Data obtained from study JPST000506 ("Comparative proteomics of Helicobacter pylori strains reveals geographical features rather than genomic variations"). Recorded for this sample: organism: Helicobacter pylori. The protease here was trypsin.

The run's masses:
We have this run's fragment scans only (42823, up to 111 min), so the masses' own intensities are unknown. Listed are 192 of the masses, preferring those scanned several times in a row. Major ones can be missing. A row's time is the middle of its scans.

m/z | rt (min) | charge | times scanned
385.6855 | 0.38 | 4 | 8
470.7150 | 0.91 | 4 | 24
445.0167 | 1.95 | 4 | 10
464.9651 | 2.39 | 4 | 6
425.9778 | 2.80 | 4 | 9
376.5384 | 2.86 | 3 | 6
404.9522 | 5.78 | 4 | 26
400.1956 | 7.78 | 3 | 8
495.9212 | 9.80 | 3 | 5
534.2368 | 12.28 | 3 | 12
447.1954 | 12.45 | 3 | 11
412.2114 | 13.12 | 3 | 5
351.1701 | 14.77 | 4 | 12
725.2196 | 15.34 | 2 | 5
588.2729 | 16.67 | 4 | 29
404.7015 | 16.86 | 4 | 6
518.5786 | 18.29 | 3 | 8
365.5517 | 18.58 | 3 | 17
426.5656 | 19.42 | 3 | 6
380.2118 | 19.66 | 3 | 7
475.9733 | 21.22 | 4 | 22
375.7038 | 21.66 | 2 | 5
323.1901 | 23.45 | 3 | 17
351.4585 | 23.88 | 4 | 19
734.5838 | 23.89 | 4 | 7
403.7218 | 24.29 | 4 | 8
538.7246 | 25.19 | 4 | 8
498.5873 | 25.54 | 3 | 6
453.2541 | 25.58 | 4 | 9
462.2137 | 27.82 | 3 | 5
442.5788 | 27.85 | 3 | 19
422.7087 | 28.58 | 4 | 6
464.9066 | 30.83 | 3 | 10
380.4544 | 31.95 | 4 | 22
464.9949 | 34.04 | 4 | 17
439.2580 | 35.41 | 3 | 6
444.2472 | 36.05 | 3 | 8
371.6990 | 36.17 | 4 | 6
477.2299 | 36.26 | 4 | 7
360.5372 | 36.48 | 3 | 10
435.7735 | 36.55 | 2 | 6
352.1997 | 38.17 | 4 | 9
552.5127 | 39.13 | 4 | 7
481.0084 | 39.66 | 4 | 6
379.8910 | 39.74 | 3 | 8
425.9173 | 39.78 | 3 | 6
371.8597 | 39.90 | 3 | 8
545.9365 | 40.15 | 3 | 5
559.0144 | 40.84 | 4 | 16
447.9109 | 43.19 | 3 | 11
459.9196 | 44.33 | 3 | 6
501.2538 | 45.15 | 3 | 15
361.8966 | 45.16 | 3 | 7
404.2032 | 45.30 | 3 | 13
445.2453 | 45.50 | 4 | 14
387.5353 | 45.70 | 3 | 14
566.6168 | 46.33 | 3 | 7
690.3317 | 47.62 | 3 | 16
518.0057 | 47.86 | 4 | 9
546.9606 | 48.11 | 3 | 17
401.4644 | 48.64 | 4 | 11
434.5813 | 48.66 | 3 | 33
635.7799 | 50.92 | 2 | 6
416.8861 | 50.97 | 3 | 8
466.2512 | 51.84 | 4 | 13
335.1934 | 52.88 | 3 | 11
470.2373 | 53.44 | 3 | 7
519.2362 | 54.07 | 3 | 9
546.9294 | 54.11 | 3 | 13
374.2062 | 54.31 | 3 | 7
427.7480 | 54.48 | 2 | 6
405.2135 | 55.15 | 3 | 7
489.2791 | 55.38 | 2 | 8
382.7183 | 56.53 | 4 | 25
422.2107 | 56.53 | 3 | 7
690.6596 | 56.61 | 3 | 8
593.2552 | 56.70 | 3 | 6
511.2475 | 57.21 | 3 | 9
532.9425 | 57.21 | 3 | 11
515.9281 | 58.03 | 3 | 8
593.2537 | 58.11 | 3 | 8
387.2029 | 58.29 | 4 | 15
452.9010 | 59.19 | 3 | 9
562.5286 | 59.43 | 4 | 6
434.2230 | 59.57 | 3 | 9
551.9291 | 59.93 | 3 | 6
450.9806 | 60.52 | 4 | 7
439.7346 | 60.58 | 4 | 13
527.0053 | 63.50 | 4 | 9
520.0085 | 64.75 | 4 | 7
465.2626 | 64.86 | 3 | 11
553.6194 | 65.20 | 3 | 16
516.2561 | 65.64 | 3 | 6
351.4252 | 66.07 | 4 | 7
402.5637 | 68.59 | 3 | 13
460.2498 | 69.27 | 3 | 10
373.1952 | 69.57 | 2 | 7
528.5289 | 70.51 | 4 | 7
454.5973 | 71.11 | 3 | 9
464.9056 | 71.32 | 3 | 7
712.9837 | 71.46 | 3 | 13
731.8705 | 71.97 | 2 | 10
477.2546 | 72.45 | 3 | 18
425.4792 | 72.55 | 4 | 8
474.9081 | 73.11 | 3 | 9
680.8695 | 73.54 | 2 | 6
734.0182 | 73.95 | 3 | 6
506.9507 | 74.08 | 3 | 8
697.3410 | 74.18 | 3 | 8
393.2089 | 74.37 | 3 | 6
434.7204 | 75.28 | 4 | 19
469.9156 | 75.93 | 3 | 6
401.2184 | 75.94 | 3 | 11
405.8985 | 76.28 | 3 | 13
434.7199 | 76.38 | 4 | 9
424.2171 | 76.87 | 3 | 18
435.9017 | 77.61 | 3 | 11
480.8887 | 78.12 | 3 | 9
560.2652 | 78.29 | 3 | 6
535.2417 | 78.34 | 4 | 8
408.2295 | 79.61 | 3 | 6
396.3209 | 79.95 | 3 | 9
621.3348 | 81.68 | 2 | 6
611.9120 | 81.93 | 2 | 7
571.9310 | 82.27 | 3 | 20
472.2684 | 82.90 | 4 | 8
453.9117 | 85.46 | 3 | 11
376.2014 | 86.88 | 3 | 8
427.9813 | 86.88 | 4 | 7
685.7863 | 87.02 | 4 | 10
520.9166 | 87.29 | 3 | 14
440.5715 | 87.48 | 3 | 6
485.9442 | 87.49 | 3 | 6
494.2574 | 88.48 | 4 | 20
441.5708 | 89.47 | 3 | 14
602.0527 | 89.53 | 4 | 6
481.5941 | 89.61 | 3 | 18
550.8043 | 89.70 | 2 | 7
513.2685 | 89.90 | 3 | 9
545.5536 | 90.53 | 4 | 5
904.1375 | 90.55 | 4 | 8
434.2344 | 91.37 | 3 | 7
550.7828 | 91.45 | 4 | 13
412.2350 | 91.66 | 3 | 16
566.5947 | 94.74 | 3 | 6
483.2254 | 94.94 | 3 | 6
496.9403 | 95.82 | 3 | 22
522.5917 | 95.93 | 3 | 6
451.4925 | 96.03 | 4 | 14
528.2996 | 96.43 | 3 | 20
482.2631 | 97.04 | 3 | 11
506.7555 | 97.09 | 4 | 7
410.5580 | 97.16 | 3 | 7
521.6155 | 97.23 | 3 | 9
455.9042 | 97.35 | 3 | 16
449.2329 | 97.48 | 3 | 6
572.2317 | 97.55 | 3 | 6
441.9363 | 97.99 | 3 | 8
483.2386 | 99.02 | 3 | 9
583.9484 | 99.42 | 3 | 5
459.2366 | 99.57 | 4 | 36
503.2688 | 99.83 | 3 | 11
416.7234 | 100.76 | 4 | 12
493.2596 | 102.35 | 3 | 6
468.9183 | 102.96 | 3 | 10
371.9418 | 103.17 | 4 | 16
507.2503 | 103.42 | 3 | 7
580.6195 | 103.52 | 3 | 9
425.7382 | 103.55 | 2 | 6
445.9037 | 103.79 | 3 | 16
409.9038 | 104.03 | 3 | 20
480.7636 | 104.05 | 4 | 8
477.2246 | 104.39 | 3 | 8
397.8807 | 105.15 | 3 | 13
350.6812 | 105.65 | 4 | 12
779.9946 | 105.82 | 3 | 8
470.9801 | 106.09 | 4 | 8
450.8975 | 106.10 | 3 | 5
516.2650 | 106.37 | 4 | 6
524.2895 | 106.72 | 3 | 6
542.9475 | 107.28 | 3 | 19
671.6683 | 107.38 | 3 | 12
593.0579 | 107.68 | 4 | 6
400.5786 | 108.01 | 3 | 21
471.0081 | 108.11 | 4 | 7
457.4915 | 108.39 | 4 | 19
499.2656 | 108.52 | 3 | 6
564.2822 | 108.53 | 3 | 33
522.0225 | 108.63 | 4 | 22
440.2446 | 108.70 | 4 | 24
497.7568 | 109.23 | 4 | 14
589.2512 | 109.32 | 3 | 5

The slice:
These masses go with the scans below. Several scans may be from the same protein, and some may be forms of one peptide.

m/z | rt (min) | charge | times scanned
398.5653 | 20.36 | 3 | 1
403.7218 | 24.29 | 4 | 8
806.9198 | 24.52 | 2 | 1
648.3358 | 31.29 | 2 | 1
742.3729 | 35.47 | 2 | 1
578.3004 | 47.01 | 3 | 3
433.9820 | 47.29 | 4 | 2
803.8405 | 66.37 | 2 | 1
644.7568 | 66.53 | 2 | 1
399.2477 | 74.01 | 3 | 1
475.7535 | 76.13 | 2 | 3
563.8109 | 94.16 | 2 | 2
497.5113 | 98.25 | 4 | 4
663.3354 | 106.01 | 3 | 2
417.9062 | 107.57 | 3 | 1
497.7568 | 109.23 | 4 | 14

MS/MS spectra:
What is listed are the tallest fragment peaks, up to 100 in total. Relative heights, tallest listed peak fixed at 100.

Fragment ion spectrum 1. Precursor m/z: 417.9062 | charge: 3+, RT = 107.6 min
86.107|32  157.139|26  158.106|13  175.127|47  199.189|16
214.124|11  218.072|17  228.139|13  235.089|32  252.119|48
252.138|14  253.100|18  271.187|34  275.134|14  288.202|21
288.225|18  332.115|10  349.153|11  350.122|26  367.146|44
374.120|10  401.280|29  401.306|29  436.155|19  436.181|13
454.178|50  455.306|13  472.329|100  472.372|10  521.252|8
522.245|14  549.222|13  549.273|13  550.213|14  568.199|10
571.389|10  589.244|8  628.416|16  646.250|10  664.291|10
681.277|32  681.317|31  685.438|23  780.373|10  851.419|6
Suggested sequence: NHDSIGGVALIR 99%
Source protein: Chorismate synthase (aroC, P56122)
Fragment matches: 288.202: y2, 401.280: y3, 436.155: b4-H2O, 455.306: y4-NH3, 472.329: y4, 571.389: y5, 628.416: y6, 685.438: y7, 780.373: b8

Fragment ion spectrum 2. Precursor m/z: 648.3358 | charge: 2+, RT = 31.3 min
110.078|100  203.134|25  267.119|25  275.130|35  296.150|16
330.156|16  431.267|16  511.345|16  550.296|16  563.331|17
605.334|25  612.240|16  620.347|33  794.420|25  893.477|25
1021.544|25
Suggested sequence: HHQVSIAFSGGR 90%
Source protein: 6-phosphogluconolactonase (pgl, A0AAW8XDM7)
Fragment matches: 275.130: b2, 794.420: y8, 893.477: y9, 1021.544: y10

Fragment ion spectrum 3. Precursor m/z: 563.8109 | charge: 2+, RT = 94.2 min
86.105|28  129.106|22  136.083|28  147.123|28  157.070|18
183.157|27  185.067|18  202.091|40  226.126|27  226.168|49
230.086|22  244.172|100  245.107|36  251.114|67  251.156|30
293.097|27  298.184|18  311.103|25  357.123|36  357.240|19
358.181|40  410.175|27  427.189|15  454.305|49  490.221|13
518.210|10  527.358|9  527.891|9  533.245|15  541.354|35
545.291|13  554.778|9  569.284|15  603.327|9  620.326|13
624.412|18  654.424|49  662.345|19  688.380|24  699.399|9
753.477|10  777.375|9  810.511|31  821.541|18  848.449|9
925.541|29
Suggested sequence: SNDGVLSPLPK 90%
Source protein: Alanine--tRNA ligase (alaS, Q9ZJY5)
Fragment matches: 454.305: y4, 654.424: y6, 810.511: y8, 925.541: y9

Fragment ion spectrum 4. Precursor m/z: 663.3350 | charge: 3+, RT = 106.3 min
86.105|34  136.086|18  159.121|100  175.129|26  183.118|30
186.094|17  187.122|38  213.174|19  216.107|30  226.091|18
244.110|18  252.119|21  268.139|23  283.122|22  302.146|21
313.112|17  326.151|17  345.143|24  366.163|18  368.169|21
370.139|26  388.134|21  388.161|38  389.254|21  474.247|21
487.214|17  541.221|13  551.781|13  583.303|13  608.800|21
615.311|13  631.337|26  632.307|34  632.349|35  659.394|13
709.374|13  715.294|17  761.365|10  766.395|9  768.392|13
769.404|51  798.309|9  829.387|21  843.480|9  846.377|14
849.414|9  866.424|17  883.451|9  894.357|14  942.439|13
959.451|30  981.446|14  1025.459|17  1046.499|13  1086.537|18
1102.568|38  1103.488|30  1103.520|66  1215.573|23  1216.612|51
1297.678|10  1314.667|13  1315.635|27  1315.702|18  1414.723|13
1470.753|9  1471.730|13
Suggested sequence: SVDSQGVVIGYNHNQ(deam)TLR 45%; else SVDSQGVVIGYNHN(deam)QTLR 45%
These differ only in where the modification sits.
Source protein: a variant or close relative of HugZ family heme oxygenase (HG562_01845, A0AAE7TS34)
Fragment matches for the leading candidate: 345.143: internal NQ(deam)T, 389.254: y3, 608.800: y10^2, 615.311: y5-NH3, 632.349: y5, 769.404: y6, 866.424: y7-NH3, 883.451: y7, 1046.499: y8, 1103.520: y9, 1216.612: y10, 1297.678: y11-H2O, 1414.723: y12

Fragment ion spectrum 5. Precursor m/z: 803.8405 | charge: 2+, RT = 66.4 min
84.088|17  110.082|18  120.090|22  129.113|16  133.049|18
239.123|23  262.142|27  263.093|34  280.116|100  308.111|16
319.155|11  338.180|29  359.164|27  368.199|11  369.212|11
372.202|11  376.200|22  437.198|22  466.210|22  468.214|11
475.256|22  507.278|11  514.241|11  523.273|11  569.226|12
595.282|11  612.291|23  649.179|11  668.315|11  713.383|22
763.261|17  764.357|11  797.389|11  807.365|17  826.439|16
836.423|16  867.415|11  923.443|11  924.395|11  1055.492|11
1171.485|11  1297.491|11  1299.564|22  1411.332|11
Suggested sequence: C(cam)FEDDNITHVNDK 90%
Source protein: Ribosome-binding ATPase YchF (engD, A0A377IRA6)
Fragment matches: 262.142: y2, 280.116: a2, 308.111: b2, 466.210: internal HVND, 475.256: y4, 595.282: y5-NH3, 649.179: b5-H2O, 826.439: y7, 923.443: y8-NH3, 1055.492: y9, 1299.564: y11

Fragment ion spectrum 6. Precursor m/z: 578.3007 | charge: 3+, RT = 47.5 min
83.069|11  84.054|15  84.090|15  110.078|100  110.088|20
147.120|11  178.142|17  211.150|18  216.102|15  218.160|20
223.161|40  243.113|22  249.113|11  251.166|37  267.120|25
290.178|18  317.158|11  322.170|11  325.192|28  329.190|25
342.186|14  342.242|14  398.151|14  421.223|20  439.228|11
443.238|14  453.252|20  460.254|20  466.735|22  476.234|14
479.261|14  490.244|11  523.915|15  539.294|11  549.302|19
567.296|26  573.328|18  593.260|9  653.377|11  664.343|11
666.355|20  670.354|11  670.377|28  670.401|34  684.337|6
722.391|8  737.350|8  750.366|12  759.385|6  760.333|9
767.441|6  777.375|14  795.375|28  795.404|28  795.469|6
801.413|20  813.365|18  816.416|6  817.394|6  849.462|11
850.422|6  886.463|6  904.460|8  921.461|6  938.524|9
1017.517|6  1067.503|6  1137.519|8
Suggested sequence: HLTSQVEHMPLNQAK 99%
Source protein: Alanine--tRNA ligase (alaS, Q9ZJY5)
Fragment matches: 342.186: internal MPL, 398.151: internal EHM, 421.223: b4-H2O, 439.228: b4, 460.254: y4, 466.735: b8^2, 539.294: a5, 567.296: b5, 573.328: y5, 666.355: b6, 670.377: y6, 777.375: b7-H2O, 795.404: b7, 801.413: y7, 921.461: y8-NH3

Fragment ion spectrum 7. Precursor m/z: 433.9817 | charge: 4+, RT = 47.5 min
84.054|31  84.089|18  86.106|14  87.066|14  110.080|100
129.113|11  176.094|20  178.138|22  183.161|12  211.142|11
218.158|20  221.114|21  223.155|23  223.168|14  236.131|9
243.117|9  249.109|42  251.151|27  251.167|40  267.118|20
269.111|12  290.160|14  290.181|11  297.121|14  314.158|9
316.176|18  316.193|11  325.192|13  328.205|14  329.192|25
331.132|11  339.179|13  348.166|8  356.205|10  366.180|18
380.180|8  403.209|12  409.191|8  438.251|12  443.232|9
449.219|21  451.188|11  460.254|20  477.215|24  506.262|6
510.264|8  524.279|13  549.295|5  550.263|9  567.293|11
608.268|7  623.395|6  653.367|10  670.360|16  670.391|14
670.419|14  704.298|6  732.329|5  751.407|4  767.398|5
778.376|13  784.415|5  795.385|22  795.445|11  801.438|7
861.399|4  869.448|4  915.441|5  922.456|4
The same neutral mass as scan 6, in a different charge state and at about the same time. The peaks in common include that scan's b5, y4 and y6.
Suggested sequence: HLTSQVEHMPLNQAK 90%
Source protein: Alanine--tRNA ligase (alaS, Q9ZJY5)
Fragment matches: 223.155: a2, 251.151: b2, 443.232: y4-NH3, 460.254: y4, 550.263: b5-NH3, 567.293: b5, 653.367: y6-NH3, 670.391: y6, 778.376: b7-NH3, 784.415: y7-NH3, 795.385: b7, 801.438: y7, 915.441: b8-NH3

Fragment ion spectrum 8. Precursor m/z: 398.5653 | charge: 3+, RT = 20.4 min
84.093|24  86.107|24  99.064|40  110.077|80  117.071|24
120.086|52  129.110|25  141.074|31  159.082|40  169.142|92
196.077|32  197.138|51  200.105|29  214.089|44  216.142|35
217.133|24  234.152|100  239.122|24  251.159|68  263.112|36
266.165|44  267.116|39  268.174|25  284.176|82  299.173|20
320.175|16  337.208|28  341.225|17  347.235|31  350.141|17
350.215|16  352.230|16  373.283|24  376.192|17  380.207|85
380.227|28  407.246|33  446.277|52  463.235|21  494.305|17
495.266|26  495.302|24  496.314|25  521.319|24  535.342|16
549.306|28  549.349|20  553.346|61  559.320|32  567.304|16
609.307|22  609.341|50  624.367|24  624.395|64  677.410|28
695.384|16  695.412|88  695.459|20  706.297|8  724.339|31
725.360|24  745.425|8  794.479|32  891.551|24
Suggested sequence: GSSAPVAAGVIHK 99%
Source protein: Ribosome-binding ATPase YchF (engD, A0A377IRA6)
Fragment matches: 266.165: y2-H2O, 284.176: y2, 380.227: y3-NH3, 446.277: y9^2, 553.346: y5, 624.395: y6, 695.412: y7, 794.479: y8, 891.551: y9

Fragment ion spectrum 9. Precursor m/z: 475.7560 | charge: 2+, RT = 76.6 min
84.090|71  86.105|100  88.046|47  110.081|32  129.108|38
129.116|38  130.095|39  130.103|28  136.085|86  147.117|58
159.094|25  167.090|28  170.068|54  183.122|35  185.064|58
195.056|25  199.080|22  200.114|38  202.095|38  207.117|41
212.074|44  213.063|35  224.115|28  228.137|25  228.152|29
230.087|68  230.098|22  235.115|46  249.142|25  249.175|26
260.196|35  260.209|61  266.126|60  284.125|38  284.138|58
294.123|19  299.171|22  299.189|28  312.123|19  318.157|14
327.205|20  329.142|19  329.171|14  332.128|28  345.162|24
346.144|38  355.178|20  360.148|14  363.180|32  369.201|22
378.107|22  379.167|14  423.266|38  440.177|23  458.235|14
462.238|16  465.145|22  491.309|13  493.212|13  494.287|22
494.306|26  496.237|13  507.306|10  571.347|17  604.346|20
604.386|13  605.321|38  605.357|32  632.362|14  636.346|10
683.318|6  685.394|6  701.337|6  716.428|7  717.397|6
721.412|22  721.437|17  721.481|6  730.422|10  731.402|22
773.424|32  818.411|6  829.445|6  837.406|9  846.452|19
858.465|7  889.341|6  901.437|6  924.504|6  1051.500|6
Suggested sequence: DNVQAYLK 90%
Source protein: GDP-L-fucose synthase (fcl, A0A7K1NZR7)
Fragment matches: 260.196: y2, 312.123: b3-NH3, 329.142: b3, 423.266: y3, 440.177: b4-NH3, 494.306: y4, 605.321: y5-NH3, 721.412: y6

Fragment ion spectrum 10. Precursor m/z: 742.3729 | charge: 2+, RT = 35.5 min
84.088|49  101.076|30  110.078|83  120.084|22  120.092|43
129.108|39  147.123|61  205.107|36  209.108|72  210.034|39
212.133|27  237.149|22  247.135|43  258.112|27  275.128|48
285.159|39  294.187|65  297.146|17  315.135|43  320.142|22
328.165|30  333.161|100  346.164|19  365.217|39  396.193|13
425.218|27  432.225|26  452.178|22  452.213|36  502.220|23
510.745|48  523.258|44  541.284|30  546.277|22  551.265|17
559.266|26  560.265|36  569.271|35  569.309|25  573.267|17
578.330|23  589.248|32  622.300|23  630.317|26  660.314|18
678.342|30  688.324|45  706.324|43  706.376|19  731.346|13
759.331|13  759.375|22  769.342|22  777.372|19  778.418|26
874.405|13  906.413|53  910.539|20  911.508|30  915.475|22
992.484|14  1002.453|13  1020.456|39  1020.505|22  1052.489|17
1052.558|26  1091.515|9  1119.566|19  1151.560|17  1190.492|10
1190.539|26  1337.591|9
Suggested sequence: FGQVHHAENVAFK 99%
Source protein: HugZ family heme oxygenase (HG562_01845, A0AAE7TS34)
Fragment matches: 333.161: b3, 346.164: internal HHA, 365.217: y3, 432.225: b4, 502.220: b9-NH3^2, 510.745: b9^2, 551.265: b5-H2O, 560.265: b10^2, 578.330: y5, 660.314: b12-H2O^2, 688.324: b6-H2O, 759.375: b7-H2O, 777.372: b7, 778.418: y7, 906.413: b8, 915.475: y8, 1002.453: b9-H2O, 1020.456: b9

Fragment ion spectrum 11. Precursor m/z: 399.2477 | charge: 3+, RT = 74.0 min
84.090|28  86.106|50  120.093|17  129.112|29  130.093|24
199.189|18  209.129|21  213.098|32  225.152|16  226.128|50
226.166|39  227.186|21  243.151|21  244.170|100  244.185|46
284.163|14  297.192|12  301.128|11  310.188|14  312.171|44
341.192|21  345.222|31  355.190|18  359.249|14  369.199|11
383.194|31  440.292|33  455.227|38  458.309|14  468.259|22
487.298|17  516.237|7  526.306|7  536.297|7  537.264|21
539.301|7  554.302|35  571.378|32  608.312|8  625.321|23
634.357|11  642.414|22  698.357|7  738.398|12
Suggested sequence: NKPDVALLTPK 90%
Source protein: GDP-L-fucose synthase (fcl, A0A7K1NZR7)
Fragment matches: 244.170: y2, 383.194: internal PDVA, 440.292: y4-H2O, 455.227: b4, 468.259: b9-NH3^2, 537.264: b5-NH3, 554.302: b5, 571.378: y5, 608.312: b6-NH3, 625.321: b6, 642.414: y6

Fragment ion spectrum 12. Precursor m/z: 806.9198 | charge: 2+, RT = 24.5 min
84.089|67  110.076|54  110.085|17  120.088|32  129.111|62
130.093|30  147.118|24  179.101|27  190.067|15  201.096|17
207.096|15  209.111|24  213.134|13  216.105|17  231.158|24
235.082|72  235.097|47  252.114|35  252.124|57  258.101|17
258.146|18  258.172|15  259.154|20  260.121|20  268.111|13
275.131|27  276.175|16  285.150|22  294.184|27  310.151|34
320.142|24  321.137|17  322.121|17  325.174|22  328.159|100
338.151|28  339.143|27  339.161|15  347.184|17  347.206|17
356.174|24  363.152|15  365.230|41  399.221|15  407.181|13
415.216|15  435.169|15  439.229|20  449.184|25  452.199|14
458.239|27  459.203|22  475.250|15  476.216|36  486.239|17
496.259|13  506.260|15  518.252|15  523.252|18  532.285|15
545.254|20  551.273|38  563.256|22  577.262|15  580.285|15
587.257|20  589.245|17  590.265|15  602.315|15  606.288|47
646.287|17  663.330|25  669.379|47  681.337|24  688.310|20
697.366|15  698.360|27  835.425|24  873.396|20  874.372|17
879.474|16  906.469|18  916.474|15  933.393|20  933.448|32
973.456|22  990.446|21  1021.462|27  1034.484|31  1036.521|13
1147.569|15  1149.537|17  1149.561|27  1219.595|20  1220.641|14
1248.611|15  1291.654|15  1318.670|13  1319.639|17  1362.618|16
Suggested sequence: not identified

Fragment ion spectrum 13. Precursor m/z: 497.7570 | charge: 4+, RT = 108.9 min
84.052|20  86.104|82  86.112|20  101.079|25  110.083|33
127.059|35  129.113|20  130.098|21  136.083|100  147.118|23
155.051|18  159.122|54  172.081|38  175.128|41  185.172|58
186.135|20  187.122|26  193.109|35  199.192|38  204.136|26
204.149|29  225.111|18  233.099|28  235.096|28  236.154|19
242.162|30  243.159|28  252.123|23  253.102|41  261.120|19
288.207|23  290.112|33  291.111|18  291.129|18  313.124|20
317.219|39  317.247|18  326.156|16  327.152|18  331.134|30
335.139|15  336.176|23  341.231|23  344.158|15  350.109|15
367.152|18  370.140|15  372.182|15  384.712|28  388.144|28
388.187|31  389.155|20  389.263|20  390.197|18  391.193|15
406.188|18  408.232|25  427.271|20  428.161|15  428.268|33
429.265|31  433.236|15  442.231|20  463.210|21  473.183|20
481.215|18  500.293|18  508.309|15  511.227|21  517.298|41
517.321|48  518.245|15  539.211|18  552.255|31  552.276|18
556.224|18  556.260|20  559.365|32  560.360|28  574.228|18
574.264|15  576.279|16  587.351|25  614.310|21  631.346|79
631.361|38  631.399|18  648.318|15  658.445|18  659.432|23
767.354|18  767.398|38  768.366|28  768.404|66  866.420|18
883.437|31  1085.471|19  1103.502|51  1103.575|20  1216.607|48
Suggested sequence: SVDSQGVVIGYN(deam)HNQTLR 35%
Source protein: a variant or close relative of HugZ family heme oxygenase (HG562_01845, A0AAE7TS34), if the peptide is right
Fragment matches: 129.113: imm R, 288.207: y2, 384.712: y6^2, 442.231: y7^2, 552.255: y9^2, 631.346: y5, 768.404: y6, 866.420: y7-NH3, 883.437: y7, 1103.502: y9, 1216.607: y10

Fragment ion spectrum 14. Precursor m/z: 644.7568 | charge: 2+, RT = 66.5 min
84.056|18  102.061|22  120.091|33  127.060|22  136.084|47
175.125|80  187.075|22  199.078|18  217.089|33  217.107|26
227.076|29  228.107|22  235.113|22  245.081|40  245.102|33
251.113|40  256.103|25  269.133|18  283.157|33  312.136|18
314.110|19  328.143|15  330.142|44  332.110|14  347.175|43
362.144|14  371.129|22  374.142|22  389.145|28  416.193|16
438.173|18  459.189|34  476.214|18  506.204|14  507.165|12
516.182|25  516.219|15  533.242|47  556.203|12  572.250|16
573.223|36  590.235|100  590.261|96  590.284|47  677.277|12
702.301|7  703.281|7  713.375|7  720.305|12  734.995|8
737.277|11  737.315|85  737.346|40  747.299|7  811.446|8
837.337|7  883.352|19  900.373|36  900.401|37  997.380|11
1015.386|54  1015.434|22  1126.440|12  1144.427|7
Suggested sequence: GSEDYFGGEGDR 90%
Source protein: Alanine--tRNA ligase (alaS, Q9ZJY5)
Fragment matches: 330.142: y3-NH3, 332.110: internal SED, 347.175: y3, 371.129: b4-H2O, 459.189: y4-NH3, 476.214: y4, 516.219: y5-NH3, 533.242: y5, 572.250: y6-H2O, 573.223: y6-NH3, 590.261: y6, 720.305: y7-NH3, 737.315: y7, 883.352: y8-NH3, 900.373: y8, 1015.434: y9, 1126.440: y10-H2O

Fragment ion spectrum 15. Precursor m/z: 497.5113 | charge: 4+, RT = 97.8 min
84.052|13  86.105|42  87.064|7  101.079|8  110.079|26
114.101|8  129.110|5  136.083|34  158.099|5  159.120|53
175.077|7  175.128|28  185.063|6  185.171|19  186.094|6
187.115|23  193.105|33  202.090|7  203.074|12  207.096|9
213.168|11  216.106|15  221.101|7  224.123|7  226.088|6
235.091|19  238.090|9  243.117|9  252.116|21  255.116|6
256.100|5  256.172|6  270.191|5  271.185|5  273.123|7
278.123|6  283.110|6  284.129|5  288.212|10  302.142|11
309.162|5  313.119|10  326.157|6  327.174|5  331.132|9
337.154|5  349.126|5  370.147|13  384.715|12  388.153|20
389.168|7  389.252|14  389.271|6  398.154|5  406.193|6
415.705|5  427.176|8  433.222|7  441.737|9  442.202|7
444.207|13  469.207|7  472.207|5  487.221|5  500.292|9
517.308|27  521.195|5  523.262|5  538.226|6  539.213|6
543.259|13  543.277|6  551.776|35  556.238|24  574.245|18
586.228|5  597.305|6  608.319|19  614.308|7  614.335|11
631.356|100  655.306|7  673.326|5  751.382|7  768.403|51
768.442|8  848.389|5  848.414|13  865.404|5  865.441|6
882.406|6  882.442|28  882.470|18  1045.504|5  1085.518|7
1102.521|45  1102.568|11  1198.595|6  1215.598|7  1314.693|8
Suggested sequence: SVDSQGVVIGYNHNQTLR 99%
Source protein: a variant or close relative of HugZ family heme oxygenase (HG562_01845, A0AAE7TS34)
Fragment matches: 270.191: y2-H2O, 284.129: b3-H2O, 384.715: y6^2, 389.168: b4, 389.252: y3, 433.222: y7-NH3^2, 441.737: y7^2, 500.292: y4-NH3, 517.308: y4, 523.262: y8^2, 543.259: y9-NH3^2, 551.776: y9^2, 556.238: b6-H2O, 574.245: b6, 608.319: y10^2, 614.335: y5-NH3, 631.356: y5, 655.306: b7-H2O, 673.326: b7, 751.382: y6-NH3, 768.403: y6, 865.441: y7-NH3, 882.442: y7, 1045.504: y8, 1085.518: y9-NH3, 1102.521: y9, 1198.595: y10-NH3, 1314.693: y11

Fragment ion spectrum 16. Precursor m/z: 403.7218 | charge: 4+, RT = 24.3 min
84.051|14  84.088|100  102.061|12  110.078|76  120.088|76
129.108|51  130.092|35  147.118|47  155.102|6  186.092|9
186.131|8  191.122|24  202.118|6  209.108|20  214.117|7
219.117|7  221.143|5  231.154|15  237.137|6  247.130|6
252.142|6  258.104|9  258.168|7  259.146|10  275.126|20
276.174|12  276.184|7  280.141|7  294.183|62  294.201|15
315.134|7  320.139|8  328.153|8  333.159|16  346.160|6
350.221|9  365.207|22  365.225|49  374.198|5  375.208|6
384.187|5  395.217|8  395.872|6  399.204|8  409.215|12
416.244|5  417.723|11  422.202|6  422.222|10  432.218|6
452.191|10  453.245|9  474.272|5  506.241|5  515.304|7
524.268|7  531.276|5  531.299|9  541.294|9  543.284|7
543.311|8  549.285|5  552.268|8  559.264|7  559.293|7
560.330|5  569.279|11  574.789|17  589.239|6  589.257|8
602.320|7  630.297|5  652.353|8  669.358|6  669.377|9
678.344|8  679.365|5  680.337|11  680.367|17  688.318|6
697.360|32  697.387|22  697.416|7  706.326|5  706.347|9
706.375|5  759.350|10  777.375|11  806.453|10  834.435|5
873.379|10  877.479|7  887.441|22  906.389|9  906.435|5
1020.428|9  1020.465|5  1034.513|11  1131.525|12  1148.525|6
Suggested sequence: KFGQVHHAENVAFK 99%
Source protein: HugZ family heme oxygenase (HG562_01845, A0AAE7TS34)
Fragment matches: 259.146: b2-NH3, 276.174: b2, 294.183: y2, 365.225: y3, 409.215: b7-NH3^2, 417.723: b7^2, 453.245: b8^2, 543.284: b5-NH3, 560.330: b5, 574.789: b10^2, 679.365: b6-H2O, 680.367: b6-NH3, 697.387: b6, 806.453: a7, 834.435: b7, 1034.513: b9, 1131.525: b10-NH3

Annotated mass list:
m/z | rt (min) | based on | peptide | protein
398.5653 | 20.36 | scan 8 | GSSAPVAAGVIHK | engD
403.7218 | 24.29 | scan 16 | KFGQVHHAENVAFK | HugZ family heme oxygenase (A0AAE7TS34)
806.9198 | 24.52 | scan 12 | no label | -
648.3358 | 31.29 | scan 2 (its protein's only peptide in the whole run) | HHQVSIAFSGGR | pgl (rests on one peptide)
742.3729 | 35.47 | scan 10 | FGQVHHAENVAFK | HugZ family heme oxygenase (A0AAE7TS34)
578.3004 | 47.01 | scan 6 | HLTSQVEHMPLNQAK | alaS
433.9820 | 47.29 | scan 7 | HLTSQVEHMPLNQAK | alaS
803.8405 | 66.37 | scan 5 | C(cam)FEDDNITHVNDK | engD
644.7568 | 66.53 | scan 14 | GSEDYFGGEGDR | alaS
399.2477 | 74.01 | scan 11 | NKPDVALLTPK | fcl
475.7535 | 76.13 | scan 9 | DNVQAYLK | fcl
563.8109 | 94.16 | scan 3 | SNDGVLSPLPK | alaS
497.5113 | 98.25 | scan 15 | SVDSQGVVIGYNHNQTLR | a variant or close relative of HugZ family heme oxygenase (A0AAE7TS34)
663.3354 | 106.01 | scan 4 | SVDSQGVVIGYNHNQ(deam)TLR (site uncertain) | a variant or close relative of HugZ family heme oxygenase (A0AAE7TS34)
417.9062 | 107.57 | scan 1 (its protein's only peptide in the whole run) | NHDSIGGVALIR | aroC (rests on one peptide)
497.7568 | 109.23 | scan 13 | SVDSQGVVIGYN(deam)HNQTLR (only a guess) | a variant or close relative of HugZ family heme oxygenase (A0AAE7TS34), if the peptide is right

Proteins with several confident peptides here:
- Scans 3, 6, 7 and 14: 3 peptides of Alanine--tRNA ligase (alaS, Q9ZJY5). These scans cover residues 180-191, 206-216 and 613-627 of its 847 residues.
- Scans 4, 10, 15 and 16: 3 peptides of HugZ family heme oxygenase (HG562_01845, A0AAE7TS34) or of its close relatives. Scan 13 may belong here too.
- Scans 5 and 8: 2 peptides of Ribosome-binding ATPase YchF (engD, A0A377IRA6). These scans cover residues 107-119 and 301-313 of its 366 residues.
- Scans 9 and 11: 2 peptides of GDP-L-fucose synthase (fcl, A0A7K1NZR7). These scans cover residues 25-35 and 45-52 of its 310 residues.